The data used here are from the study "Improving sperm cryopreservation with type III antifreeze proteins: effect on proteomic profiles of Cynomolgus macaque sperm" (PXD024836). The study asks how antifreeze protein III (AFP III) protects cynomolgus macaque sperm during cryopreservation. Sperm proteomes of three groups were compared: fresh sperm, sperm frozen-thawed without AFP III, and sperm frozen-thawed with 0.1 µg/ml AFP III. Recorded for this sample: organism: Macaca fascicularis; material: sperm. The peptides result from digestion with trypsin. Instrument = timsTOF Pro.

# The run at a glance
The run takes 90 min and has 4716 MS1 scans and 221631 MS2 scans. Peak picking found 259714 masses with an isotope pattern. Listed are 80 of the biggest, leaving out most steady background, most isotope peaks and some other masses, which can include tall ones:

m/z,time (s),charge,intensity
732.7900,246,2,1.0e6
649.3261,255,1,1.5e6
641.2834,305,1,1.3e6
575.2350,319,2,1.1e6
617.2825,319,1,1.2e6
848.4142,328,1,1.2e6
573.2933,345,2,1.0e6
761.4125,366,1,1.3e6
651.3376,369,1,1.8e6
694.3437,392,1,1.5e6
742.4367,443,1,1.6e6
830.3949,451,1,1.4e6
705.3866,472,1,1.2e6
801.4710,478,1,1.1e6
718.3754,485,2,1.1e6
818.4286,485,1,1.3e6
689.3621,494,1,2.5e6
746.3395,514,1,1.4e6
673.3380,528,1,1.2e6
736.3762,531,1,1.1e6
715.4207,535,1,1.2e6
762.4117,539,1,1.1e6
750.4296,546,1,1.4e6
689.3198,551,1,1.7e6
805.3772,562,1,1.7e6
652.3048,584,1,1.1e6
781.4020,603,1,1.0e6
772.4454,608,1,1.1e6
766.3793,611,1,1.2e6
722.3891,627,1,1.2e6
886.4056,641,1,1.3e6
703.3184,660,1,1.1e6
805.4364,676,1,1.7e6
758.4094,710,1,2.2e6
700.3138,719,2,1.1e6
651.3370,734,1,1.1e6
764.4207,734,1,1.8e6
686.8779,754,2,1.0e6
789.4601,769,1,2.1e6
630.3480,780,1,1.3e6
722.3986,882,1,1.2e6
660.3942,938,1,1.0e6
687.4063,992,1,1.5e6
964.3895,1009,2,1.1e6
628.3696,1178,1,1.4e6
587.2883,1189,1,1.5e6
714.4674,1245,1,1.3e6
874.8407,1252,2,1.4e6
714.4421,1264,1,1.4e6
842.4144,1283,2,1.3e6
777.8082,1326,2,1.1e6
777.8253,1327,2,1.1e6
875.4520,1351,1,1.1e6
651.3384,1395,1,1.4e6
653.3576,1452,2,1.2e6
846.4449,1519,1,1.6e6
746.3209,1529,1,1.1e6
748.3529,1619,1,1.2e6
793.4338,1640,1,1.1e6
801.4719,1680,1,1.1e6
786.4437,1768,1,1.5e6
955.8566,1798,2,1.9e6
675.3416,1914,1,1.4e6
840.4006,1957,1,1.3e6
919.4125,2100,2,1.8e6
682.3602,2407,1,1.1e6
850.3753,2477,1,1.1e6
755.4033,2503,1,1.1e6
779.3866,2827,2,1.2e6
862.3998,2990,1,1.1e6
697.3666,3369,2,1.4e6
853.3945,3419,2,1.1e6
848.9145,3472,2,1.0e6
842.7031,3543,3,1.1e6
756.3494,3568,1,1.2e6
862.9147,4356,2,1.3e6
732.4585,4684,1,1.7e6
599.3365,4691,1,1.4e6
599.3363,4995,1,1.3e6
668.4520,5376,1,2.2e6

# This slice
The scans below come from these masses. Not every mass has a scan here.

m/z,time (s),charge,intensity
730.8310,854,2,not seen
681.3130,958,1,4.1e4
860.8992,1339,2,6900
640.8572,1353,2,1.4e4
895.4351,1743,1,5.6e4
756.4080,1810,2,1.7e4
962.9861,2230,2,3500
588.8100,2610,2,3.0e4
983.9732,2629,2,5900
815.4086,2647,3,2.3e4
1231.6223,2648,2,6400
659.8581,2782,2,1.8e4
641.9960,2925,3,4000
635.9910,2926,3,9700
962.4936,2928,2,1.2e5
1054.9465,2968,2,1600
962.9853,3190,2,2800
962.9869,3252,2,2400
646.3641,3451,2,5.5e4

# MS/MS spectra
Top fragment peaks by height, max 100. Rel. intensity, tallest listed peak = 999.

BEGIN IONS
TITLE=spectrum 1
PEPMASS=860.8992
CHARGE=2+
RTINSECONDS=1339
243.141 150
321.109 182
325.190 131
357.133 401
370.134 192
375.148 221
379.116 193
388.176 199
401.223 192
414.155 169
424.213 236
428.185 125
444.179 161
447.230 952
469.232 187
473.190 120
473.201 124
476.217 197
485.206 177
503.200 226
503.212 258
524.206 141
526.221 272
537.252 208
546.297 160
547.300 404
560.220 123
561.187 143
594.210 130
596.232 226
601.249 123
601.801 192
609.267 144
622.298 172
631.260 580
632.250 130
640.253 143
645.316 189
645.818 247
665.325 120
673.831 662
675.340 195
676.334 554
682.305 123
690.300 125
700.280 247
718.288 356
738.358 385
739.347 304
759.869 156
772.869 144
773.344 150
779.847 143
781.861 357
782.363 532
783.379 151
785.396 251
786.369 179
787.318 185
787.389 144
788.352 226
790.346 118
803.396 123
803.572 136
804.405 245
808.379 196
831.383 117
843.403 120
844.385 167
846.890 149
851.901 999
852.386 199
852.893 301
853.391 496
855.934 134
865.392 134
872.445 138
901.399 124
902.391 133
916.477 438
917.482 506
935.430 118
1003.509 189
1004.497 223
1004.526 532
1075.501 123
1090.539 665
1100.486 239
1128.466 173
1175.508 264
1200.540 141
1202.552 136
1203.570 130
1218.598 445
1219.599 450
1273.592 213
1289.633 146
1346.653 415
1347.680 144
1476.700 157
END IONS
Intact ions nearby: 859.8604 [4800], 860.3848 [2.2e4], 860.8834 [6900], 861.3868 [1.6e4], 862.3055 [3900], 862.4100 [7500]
Proposed peptides:
1. SASEGAQSSLQEVYHK (confidence 0.99)
Fragment matches:
- y3, 447.230
- y4, 546.297
- y5, 675.340
- y6, 803.396
- y7, 916.477
- y8, 1003.509
- y9, 1090.539
- y10, 1218.598
- y11, 1289.633
- y11^2+, 645.316
- y12, 1346.653
- y12^2+, 673.831
- y13^2+, 738.358
- y14^2+, 781.861
- b4, 375.148
- b6, 503.200
- b7, 631.260
- b8, 718.288
- b12, 1175.508
- y6-NH3, 786.369
- y15-H2O^2+, 808.379
- b4-H2O, 357.133
- b5-H2O, 414.155
- b8-H2O, 700.280
- b9-H2O, 787.318
- a8, 690.300
- parent-H2O^2+, 851.901
- parent-NH3^2+, 852.386
- y11^2+ 13C, 645.818
- y14^2+ 13C, 782.363
- parent-NH3^2+ 13C, 852.893
- parent-NH3^2+ 13C2, 853.391
- y7 13C, 917.482
- y10 13C, 1219.599

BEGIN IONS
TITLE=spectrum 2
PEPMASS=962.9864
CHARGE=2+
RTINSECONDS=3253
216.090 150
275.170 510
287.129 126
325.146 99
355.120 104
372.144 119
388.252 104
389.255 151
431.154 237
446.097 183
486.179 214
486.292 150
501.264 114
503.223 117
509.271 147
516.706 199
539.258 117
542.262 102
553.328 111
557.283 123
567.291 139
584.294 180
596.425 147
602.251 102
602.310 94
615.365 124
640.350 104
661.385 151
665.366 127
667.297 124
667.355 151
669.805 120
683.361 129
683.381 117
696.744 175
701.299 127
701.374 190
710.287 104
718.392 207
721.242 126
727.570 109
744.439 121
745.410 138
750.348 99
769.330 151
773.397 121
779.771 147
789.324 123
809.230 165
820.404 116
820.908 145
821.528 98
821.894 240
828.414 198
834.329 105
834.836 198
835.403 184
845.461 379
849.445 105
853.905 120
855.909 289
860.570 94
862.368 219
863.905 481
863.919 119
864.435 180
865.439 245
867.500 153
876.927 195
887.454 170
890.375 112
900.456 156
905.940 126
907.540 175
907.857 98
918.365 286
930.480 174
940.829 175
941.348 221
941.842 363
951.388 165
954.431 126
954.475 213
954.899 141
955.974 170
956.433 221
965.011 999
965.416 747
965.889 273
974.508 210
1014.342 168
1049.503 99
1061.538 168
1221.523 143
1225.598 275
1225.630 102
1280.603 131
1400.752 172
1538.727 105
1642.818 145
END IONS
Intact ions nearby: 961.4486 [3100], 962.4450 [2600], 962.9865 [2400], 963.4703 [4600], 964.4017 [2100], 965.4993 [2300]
Proposed peptides:
1. VVSQSSIYSQ[+0.9840]TENLIAGK (confidence 0.85)
Fragment matches:
- y3, 275.170
- y4, 388.252
- y6, 615.365
- y8, 845.461
- y9, 974.508
- y10, 1061.538
- y15^2+, 820.404
- y16^2+, 863.919
- b5, 501.264
- b7, 701.374
- b8, 864.435
- b7-H2O, 683.361
- parent-NH3^2+, 954.475
- y15^2+ 13C, 820.908

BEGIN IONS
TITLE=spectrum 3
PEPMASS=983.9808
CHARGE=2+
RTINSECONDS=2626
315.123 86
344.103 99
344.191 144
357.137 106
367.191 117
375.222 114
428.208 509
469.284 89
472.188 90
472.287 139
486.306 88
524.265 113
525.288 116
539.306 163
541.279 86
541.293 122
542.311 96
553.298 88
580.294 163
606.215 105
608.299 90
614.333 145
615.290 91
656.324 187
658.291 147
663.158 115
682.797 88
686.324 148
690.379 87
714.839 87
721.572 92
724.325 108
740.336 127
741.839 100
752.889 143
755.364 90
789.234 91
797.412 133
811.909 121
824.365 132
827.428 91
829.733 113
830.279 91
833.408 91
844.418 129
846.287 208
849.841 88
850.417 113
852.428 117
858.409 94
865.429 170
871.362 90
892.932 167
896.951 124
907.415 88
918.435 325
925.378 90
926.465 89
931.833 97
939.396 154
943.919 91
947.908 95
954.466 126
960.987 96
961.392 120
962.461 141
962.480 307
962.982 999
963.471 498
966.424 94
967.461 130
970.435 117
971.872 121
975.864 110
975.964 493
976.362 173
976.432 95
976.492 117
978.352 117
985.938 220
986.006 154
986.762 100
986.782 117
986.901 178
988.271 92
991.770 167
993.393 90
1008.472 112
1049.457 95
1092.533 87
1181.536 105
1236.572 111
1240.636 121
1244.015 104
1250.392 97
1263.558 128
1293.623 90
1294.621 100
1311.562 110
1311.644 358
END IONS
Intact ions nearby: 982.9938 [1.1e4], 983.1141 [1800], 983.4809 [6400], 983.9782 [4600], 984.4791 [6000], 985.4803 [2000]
Proposed peptides:
1. NAELIDPSFQWHGPK[+43.0058]GK (confidence 0.35)
Fragment matches:
- y4, 472.287
- y7, 852.428
- y11, 1311.644
- b3, 315.123
- b4, 428.208
- b5, 541.293
- b6, 656.324
- y8-NH3, 963.471
- y11-H2O, 1293.623
- y11-NH3, 1294.621
- y16-NH3^2+, 918.435
- b5-NH3, 524.265
- b9-NH3, 970.435

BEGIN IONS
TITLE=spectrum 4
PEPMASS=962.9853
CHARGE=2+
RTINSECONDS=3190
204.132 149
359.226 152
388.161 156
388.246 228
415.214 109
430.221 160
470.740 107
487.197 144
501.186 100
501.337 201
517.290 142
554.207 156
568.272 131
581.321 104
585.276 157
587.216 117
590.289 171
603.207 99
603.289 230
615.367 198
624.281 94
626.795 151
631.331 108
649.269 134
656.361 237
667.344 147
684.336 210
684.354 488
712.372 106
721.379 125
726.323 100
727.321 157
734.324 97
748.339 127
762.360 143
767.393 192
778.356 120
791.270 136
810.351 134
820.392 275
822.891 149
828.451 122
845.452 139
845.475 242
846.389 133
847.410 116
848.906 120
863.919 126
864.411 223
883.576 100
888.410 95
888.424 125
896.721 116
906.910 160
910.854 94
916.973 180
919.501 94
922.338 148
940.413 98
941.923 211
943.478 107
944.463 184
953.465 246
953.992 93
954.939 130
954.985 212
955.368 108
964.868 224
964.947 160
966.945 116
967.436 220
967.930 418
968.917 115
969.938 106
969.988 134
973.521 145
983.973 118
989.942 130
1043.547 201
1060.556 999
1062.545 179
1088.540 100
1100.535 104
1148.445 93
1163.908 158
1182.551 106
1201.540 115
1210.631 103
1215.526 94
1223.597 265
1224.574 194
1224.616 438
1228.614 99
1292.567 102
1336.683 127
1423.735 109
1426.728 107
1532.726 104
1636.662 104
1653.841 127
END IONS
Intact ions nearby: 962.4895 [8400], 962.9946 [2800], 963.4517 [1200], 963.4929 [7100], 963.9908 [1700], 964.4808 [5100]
Same precursor as scan 2. A modification may sit on another residue here, which would move the fragments between the two sites. Shared peaks include that scan's y4, y6, y8, y15^2+ and y16^2+.
Proposed peptides:
1. VVSQ[+0.9840]SSIYSQTENLIAGK (confidence 0.90)
Fragment matches:
- y2, 204.132
- y4, 388.246
- y5, 501.337
- y6, 615.367
- y8, 845.475
- y9, 973.521
- y10, 1060.556
- y11, 1223.597
- y12, 1336.683
- y13, 1423.735
- y13^2+, 712.372
- y15^2+, 820.392
- y16^2+, 863.919
- b4, 415.214
- y8-NH3, 828.451
- y10-NH3, 1043.547
- b7-H2O, 684.354
- b8-H2O, 847.410
- parent-H2O^2+, 953.992

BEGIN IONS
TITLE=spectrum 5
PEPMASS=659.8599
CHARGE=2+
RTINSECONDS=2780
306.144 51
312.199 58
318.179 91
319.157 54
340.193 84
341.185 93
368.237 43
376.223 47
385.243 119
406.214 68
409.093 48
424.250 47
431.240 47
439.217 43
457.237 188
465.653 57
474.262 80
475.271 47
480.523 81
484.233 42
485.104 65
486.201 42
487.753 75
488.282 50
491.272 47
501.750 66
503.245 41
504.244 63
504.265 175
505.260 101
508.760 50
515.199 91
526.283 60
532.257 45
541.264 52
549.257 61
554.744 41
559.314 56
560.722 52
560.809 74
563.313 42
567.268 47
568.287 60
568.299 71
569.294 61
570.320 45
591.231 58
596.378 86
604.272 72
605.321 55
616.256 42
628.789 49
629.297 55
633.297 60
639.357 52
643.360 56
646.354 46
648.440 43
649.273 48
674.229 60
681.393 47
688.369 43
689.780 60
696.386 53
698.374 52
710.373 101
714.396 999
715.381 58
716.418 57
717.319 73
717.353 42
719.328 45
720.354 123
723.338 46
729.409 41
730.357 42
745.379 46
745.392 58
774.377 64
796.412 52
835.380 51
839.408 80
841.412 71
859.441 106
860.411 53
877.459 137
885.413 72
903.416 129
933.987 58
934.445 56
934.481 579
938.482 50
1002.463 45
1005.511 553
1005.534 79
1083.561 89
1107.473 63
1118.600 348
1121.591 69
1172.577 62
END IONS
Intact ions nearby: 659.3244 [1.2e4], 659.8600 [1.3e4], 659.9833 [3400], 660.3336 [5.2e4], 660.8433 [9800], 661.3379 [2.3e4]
Proposed peptides:
1. TVLAGYPIELDK (confidence 0.99)
Fragment matches:
- y4, 504.265
- y6, 714.396
- y7, 877.459
- y8, 934.481
- y9, 1005.534
- y10, 1118.600
- b4, 385.243
- b6, 605.321
- y6-H2O, 696.386
- y7-H2O, 859.441
- b5-H2O, 424.250
- internal YPIE, 503.245

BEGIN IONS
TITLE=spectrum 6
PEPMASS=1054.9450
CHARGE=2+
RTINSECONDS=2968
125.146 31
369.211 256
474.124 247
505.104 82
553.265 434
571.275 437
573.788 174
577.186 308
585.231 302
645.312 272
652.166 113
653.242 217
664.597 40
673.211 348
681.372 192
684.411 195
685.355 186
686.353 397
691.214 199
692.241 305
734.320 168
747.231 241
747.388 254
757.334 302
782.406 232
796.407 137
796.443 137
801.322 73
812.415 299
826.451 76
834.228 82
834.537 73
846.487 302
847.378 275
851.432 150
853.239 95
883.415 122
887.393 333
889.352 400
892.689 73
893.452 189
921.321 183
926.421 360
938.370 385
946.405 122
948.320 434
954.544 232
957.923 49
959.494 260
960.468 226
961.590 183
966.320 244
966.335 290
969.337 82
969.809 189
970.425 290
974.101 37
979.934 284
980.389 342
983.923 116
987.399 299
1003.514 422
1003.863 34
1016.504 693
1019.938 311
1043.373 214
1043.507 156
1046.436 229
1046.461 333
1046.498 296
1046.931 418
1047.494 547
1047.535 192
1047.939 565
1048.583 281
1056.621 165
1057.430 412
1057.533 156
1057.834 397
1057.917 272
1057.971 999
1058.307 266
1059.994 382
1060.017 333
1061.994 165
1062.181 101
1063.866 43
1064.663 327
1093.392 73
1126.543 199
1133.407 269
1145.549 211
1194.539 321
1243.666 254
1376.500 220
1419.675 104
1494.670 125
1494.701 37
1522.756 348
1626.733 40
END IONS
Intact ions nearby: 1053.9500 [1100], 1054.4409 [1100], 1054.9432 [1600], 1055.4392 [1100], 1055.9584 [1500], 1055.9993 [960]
Proposed peptides:
1. EAESC[+57.0215]DC[+57.0215]LQGFQLTHSLGG (confidence 0.70)
Fragment matches:
- y6, 571.275
- y8, 812.415
- y9, 959.494
- y10, 1016.504
- b5, 577.186
- b9, 1093.392
- y6-H2O, 553.265
- y11-H2O, 1126.543
- y17-NH3^2+, 946.405
- b7-H2O, 834.228
- b17-NH3^2+, 980.389
- parent-NH3^2+, 1046.436
- parent-NH3^2+ 13C, 1046.931

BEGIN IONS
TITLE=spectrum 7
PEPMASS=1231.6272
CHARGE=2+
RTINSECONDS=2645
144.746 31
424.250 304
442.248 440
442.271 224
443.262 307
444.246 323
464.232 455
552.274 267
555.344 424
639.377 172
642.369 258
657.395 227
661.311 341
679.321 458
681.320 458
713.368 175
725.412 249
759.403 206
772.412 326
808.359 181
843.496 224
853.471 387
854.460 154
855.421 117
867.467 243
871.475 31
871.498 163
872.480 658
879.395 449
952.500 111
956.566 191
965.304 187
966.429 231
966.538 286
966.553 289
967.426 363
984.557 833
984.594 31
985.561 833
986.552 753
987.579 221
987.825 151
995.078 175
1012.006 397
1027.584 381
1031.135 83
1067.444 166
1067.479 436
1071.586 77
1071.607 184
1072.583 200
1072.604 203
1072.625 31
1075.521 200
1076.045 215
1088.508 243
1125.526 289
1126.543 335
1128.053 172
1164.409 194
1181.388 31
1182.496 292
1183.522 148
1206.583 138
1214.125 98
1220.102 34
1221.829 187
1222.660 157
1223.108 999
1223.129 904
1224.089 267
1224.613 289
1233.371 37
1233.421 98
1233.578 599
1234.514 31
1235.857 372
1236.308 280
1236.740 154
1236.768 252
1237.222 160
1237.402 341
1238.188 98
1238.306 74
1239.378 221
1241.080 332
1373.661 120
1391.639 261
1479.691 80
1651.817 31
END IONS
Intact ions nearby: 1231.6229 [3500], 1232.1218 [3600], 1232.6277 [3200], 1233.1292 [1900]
Proposed peptides:
1. IVTQLTSQISPLNTSAEQSDTTK (confidence 0.99)
Fragment matches:
- y4, 464.232
- y6, 679.321
- y7, 808.359
- y8, 879.395
- y9, 966.429
- y10, 1067.479
- y13, 1391.639
- b4, 442.271
- b5, 555.344
- b8, 871.498
- b9, 984.557
- b10, 1071.607
- y6-H2O, 661.311
- y13-H2O, 1373.661
- b4-H2O, 424.250
- b6-NH3, 639.377
- b7-H2O, 725.412
- b8-H2O, 853.471
- b8-NH3, 854.460
- b9-H2O, 966.553
- a9, 956.566
- parent-NH3^2+, 1223.129
- b9 13C, 985.561
- b10 13C, 1072.604

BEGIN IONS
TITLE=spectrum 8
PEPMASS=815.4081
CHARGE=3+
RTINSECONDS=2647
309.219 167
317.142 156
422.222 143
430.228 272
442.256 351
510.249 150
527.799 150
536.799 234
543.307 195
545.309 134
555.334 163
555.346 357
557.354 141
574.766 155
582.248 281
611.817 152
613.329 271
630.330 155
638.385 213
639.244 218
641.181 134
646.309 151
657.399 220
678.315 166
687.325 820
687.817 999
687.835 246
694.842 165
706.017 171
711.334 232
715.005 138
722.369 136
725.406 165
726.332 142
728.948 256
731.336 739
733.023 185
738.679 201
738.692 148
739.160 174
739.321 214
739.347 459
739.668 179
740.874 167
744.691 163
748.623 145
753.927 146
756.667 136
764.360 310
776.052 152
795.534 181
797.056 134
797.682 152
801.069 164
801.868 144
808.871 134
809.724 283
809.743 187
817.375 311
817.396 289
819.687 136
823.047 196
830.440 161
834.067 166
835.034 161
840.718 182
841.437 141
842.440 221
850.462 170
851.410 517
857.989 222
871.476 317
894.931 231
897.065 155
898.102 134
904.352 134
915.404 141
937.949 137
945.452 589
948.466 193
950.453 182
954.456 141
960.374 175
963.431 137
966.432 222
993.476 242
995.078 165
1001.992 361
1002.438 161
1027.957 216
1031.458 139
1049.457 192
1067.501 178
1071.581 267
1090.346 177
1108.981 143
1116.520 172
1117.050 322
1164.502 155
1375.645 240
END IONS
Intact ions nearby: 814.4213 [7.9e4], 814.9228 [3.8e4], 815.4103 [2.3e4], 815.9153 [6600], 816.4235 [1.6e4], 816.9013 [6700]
Proposed peptides:
1. IVTQLTSQISPLNT[-18.0106]SAEQSDTTK (confidence 0.35)
Fragment matches:
- y9, 966.432
- y10, 1049.457
- y13^2+, 687.325
- y16^2+, 851.410
- y17^2+, 894.931
- y18^2+, 945.452
- y19^2+, 1001.992
- b4, 442.256
- b5, 555.346
- b8, 871.476
- b10, 1071.581
- y10-H2O, 1031.458
- y13-H2O^2+, 678.315
- y19-NH3^2+, 993.476
- b6-H2O, 638.385
- b7-H2O, 725.406
- parent-NH3^3+, 809.743
- internal TSQ, 317.142
- internal QLTS, 430.228

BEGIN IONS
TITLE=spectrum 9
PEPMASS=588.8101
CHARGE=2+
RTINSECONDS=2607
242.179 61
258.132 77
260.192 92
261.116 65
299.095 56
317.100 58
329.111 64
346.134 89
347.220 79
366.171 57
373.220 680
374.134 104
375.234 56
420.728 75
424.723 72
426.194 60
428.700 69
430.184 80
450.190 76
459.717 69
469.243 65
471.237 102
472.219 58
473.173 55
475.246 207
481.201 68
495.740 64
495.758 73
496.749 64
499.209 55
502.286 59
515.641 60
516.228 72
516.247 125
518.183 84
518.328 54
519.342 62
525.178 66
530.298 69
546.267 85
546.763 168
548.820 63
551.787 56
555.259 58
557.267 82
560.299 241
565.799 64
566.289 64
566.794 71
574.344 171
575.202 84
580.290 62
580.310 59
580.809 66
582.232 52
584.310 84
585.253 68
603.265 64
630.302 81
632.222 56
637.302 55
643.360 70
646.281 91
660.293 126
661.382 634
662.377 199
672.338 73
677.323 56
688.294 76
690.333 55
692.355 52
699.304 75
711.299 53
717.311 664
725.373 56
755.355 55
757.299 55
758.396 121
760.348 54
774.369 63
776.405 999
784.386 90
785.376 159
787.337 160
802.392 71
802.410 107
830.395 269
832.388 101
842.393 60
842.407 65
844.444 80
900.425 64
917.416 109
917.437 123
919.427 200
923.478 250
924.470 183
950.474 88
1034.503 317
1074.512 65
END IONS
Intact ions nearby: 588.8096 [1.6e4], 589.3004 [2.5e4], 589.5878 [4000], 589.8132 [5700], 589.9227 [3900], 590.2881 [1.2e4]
Proposed peptides:
1. GIT[-18.0106]FDSGGISIK (confidence 0.85)
Fragment matches:
- y2, 260.192
- y3, 347.220
- y6, 574.344
- y7, 661.382
- y8, 776.405
- y9, 923.478
- y11^2+, 560.299
- b5, 516.247
- b6, 603.265
- b7, 660.293
- b8, 717.311
- b9, 830.395
- b10, 917.437
- y7-H2O, 643.360
- y8-H2O, 758.396
- y11-NH3^2+, 551.787
- b6-H2O, 585.253
- b8-H2O, 699.304
- parent-NH3^2+, 580.290
- internal T[-18.0106]FD, 346.134

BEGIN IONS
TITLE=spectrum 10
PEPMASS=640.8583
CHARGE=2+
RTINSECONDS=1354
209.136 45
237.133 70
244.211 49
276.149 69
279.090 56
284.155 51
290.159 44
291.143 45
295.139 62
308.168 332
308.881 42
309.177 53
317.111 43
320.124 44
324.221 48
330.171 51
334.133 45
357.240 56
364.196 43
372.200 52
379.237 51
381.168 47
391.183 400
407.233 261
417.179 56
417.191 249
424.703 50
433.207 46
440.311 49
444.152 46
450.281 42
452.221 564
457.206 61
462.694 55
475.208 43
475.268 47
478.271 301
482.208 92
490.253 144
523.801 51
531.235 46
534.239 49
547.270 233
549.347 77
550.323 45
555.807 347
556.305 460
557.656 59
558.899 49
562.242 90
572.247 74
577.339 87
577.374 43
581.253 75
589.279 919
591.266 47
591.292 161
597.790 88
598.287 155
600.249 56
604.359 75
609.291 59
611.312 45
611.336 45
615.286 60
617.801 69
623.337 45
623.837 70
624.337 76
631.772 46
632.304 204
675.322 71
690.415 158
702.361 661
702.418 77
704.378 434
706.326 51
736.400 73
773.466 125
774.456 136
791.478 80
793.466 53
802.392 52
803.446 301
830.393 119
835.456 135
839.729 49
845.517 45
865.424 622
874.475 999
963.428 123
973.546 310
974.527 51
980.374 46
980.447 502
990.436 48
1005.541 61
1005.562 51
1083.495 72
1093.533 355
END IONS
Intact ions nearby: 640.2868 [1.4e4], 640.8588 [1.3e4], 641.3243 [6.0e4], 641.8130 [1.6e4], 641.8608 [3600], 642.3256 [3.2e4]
Proposed peptides:
1. AVHVAVLTVDEK (confidence 0.99)
Fragment matches:
- y2, 276.149
- y3, 391.183
- y4, 490.253
- y5, 591.292
- y6, 704.378
- y7, 803.446
- y8, 874.475
- y9, 973.546
- y10^2+, 555.807
- b3, 308.168
- b4, 407.233
- b5, 478.271
- b6, 577.339
- b7, 690.415
- b8, 791.478
- b10, 1005.562
- b3-H2O, 290.159
- b8-H2O, 773.466
- a5, 450.281
- a6, 549.347
- y10^2+ 13C, 556.305
Likely co-fragmented peptide: STLDYLHYNR, 2+, precursor 641.31. Ions: b4 417.191, y3 452.221, y4 589.279, y5 702.361, b7 830.393, y6 865.424, y7 980.447, y8 1093.533

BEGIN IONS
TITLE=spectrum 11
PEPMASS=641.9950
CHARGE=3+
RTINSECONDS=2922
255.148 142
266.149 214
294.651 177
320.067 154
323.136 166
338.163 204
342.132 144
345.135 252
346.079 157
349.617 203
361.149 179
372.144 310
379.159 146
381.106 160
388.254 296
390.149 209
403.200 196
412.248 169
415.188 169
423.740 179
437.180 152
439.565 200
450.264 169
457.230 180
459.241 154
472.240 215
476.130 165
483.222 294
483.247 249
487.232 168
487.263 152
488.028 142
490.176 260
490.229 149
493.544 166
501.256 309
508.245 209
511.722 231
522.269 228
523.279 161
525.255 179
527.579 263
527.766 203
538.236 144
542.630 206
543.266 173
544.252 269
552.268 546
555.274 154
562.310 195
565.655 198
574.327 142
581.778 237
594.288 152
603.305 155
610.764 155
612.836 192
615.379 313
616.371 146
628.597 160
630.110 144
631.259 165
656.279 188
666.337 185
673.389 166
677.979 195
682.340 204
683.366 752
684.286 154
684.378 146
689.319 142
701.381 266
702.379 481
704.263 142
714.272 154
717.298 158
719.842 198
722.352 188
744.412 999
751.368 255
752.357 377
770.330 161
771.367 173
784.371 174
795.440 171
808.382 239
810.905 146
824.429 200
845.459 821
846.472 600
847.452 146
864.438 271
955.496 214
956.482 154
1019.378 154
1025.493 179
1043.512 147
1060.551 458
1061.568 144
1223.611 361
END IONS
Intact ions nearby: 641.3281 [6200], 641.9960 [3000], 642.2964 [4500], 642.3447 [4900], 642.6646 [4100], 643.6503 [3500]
Compared with scan 4, this peptide measures about 0.99 Da lighter. Recurring here: that scan's y4, y6, y8, y10 and y11.
Proposed peptides:
1. VVSQSSIYSQTENLIAGK (confidence 0.90)
Fragment matches:
- y4, 388.254
- y6, 615.379
- y7, 744.412
- y8, 845.459
- y9^2+, 487.263
- y10, 1060.551
- y11, 1223.611
- b5, 501.256
- b7, 701.381
- b8, 864.438
- y9-H2O, 955.496
- y9-NH3, 956.482
- y10-NH3, 1043.512
- y10-NH3^2+, 522.269
- y11-H2O^2+, 603.305
- y15-H2O^2+, 810.905
- b5-H2O, 483.247
- b7-H2O, 683.366
- internal TEN, 345.135
- internal YSQ-H2O, 361.149
- internal YSQ, 379.159
- internal NLIA, 412.248

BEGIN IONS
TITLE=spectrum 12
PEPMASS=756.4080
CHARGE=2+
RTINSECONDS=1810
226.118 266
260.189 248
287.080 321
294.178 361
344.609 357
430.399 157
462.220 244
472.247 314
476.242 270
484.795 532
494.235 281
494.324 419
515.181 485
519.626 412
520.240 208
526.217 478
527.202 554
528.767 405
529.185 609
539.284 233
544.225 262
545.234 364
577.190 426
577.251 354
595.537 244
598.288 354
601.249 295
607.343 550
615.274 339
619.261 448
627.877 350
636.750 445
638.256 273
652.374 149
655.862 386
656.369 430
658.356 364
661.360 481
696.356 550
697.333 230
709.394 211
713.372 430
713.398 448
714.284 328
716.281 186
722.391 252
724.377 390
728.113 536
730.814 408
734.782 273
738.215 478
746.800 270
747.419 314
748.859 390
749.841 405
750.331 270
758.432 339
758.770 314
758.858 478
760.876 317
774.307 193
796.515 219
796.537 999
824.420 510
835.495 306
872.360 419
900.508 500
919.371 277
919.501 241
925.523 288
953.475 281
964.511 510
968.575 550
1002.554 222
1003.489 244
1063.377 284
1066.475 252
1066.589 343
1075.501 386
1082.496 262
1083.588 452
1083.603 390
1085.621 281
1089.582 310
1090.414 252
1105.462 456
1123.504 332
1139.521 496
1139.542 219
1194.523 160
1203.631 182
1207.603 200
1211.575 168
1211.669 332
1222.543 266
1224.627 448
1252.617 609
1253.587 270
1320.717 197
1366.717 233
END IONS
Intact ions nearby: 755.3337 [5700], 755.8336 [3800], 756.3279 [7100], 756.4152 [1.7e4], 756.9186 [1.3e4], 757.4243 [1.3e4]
Proposed peptides:
1. SNVQDGDRPLGILK (confidence 0.99)
Fragment matches:
- y7, 796.537
- y9, 968.575
- y9^2+, 484.795
- y10, 1083.603
- y11, 1211.669
- y12^2+, 655.862
- b5, 544.225
- b6, 601.249
- b7, 716.281
- b10, 1082.496
- b11, 1139.542
- b12, 1252.617
- y10-NH3, 1066.589
- b5-H2O, 526.217
- b5-NH3, 527.202
- a12, 1224.627
- parent-H2O^2+, 747.419
- y12^2+ 13C, 656.369

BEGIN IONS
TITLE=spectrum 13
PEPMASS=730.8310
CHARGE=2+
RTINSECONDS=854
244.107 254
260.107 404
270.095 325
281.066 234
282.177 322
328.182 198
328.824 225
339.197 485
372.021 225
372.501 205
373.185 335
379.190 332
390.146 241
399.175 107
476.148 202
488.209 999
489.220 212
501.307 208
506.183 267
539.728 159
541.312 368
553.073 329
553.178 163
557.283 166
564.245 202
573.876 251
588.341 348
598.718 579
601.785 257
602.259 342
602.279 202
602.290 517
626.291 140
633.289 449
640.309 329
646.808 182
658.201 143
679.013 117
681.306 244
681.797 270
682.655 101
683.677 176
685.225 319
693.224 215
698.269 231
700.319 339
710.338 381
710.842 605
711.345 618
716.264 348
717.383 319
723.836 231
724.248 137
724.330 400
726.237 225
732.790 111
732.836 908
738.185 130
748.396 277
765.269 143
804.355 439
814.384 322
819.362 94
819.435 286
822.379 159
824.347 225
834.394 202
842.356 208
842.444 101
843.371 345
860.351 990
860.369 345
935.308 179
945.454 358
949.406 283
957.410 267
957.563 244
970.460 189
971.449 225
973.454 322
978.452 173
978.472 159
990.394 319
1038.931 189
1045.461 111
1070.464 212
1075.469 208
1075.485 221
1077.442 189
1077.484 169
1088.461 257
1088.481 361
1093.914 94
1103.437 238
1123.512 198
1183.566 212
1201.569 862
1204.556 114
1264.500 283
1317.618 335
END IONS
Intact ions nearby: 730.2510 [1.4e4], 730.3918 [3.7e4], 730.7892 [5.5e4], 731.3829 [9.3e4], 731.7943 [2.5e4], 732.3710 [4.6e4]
Proposed peptides:
1. VC[+57.0215]IDLGSDSEHTK (confidence 0.90)
Fragment matches:
- y9, 973.454
- y10, 1088.481
- y11, 1201.569
- y12^2+, 681.306
- b2, 260.107
- b3, 373.185
- b4, 488.209
- b8, 860.369
- y10-H2O, 1070.464
- y11-H2O, 1183.566
- b6-H2O, 640.309
- b8-H2O, 842.356

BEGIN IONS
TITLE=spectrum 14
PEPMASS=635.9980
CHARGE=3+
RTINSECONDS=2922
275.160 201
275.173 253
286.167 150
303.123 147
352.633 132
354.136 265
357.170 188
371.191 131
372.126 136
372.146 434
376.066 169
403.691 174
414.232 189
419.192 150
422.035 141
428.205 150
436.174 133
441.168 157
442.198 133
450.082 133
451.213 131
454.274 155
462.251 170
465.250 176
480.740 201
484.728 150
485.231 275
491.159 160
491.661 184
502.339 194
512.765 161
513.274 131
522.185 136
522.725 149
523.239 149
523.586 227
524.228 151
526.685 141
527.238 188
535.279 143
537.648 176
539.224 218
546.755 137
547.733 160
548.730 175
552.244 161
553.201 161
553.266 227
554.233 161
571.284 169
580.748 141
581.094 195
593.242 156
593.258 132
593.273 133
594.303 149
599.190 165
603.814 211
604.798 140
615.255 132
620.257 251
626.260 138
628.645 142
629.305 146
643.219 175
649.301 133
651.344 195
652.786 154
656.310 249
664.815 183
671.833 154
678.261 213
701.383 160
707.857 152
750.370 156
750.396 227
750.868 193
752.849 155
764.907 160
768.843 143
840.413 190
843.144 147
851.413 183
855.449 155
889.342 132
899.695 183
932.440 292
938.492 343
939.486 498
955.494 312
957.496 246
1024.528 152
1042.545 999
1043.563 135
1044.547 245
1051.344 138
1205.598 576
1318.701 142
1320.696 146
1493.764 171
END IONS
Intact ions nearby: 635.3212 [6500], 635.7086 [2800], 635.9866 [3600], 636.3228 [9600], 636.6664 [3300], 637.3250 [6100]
Proposed peptides:
1. VVSQSSIYSQT[-18.0106]ENLIAGK (confidence 0.20)
2. VVSQSSIYSQTE[-18.0106]NLIAGK (confidence 0.10)
Same sequence; the site is what is uncertain.
Fragment matches (top candidate):
- y3, 275.173
- y10, 1042.545
- y11, 1205.598
- y12, 1318.701
- b4, 414.232
- b7, 701.383
- y9-NH3, 938.492
- y10-H2O, 1024.528
- y10-H2O^2+, 512.765
- y10-NH3^2+, 513.274
- y11-H2O^2+, 594.303
- y12-NH3^2+, 651.344

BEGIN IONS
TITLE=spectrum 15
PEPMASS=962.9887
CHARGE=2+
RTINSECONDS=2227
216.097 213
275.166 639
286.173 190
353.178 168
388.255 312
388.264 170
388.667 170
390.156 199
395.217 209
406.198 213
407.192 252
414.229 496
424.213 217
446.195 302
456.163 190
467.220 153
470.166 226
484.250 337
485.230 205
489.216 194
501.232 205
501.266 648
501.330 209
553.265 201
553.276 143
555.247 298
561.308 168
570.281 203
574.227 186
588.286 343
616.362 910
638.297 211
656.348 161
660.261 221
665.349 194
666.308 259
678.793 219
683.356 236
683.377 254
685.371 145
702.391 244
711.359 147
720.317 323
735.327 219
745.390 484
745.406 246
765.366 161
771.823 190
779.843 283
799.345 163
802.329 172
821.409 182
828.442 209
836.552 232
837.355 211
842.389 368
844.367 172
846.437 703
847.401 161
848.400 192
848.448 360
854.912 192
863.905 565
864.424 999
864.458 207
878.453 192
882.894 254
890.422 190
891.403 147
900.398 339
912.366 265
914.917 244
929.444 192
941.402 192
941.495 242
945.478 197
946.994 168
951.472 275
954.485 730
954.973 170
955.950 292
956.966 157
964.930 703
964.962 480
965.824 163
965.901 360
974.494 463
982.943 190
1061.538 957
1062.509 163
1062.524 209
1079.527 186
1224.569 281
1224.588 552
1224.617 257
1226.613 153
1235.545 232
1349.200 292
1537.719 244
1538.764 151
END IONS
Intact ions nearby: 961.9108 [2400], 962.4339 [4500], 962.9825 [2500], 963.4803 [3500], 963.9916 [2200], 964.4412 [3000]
The same precursor as scan 2, but 17 min earlier. A modification may sit on another residue here, which would move the fragments between the two sites. The peaks in common include that scan's b5, y3, y4, y9, y10 and y16^2+.
Proposed peptides:
1. VVSQSSIYSQTEN[+0.9840]LIAGK (confidence 0.99)
Fragment matches:
- y3, 275.166
- y4, 388.255
- y5, 501.330
- y6, 616.362
- y7, 745.406
- y9, 974.494
- y10, 1061.538
- y11, 1224.617
- y16^2+, 863.905
- b3, 286.173
- b4, 414.229
- b5, 501.266
- b6, 588.286
- b8, 864.458
- b9, 951.472
- b10, 1079.527
- b14, 1537.719
- y8-H2O, 828.442
- y16-H2O^2+, 854.912
- b6-H2O, 570.281
- b7-H2O, 683.377
- b8-H2O, 846.437
- b8-NH3, 847.401
- b10-NH3, 1062.509
- parent-NH3^2+, 954.485
- internal SQSS, 390.156

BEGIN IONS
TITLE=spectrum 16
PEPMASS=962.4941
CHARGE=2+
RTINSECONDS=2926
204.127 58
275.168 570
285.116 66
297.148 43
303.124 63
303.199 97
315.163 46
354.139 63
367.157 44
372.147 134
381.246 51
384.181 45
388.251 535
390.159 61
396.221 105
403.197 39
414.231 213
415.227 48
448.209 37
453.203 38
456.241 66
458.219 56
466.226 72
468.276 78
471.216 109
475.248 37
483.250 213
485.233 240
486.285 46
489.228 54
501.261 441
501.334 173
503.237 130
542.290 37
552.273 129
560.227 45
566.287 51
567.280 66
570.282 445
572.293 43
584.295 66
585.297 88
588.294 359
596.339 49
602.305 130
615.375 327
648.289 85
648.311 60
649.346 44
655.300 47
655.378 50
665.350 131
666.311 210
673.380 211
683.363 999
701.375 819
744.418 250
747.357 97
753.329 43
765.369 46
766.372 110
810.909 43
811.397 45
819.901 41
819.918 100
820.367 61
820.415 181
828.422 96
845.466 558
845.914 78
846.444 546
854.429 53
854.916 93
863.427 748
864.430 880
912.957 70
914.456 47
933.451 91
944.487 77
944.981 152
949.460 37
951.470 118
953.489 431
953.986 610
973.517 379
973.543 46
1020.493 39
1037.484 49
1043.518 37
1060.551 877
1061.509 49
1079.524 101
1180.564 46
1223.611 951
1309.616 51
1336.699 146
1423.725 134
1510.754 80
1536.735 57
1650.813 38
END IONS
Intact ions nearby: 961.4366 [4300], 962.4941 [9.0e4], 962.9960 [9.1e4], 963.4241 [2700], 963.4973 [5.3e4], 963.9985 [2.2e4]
Same neutral mass as scan 11, at another charge and at about the same time. Recurring here: scan 11's b7, b8, y4, y6, y7, y8, y10 and y11.
Proposed peptides:
1. VVSQSSIYSQTENLIAGK (confidence 0.99)
Fragment matches:
- y3, 275.168
- y4, 388.251
- y5, 501.334
- y6, 615.375
- y7, 744.418
- y8, 845.466
- y9, 973.517
- y10, 1060.551
- y11, 1223.611
- y12, 1336.699
- y13, 1423.725
- y14, 1510.754
- y15^2+, 819.918
- y16^2+, 863.427
- y17^2+, 912.957
- b4, 414.231
- b5, 501.261
- b6, 588.294
- b7, 701.375
- b8, 864.430
- b9, 951.470
- b10, 1079.524
- b11, 1180.564
- b12, 1309.616
- b14, 1536.735
- y10-NH3, 1043.518
- y15-H2O^2+, 810.909
- y15-NH3^2+, 811.397
- y16-H2O^2+, 854.429
- y16-NH3^2+, 854.916
- b4-H2O, 396.221
- b5-H2O, 483.250
- b6-H2O, 570.282
- b7-H2O, 683.363
- b9-H2O, 933.451
- b10-H2O, 1061.509
- a7, 673.380
- parent-H2O^2+, 953.489
- parent-NH3^2+, 953.986
- internal SQS-H2O, 285.116
- internal SQS, 303.124
- internal VSQ, 315.163
- internal SQSS, 390.159
- internal TENL, 458.219
- y15^2+ 13C, 820.415

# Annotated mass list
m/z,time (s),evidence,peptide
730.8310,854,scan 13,VC[+57.0215]IDLGSDSEHTK
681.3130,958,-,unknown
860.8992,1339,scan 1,SASEGAQSSLQEVYHK
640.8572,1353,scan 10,AVHVAVLTVDEK
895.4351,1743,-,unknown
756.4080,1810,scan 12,SNVQDGDRPLGILK
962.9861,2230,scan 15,VVSQSSIYSQTEN[+0.9840]LIAGK
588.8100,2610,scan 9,GIT[-18.0106]FDSGGISIK
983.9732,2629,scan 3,NAELIDPSFQWHGPK[+43.0058]GK (only a guess)
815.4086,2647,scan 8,IVTQLTSQISPLNT[-18.0106]SAEQSDTTK (only a guess)
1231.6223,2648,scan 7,IVTQLTSQISPLNTSAEQSDTTK
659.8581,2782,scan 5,TVLAGYPIELDK
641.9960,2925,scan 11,VVSQSSIYSQTENLIAGK
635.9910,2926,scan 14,VVSQSSIYSQT[-18.0106]ENLIAGK (only a guess)
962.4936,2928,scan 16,VVSQSSIYSQTENLIAGK
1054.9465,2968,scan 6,EAESC[+57.0215]DC[+57.0215]LQGFQLTHSLGG (uncertain)
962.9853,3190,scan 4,VVSQ[+0.9840]SSIYSQTENLIAGK
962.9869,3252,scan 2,VVSQSSIYSQ[+0.9840]TENLIAGK
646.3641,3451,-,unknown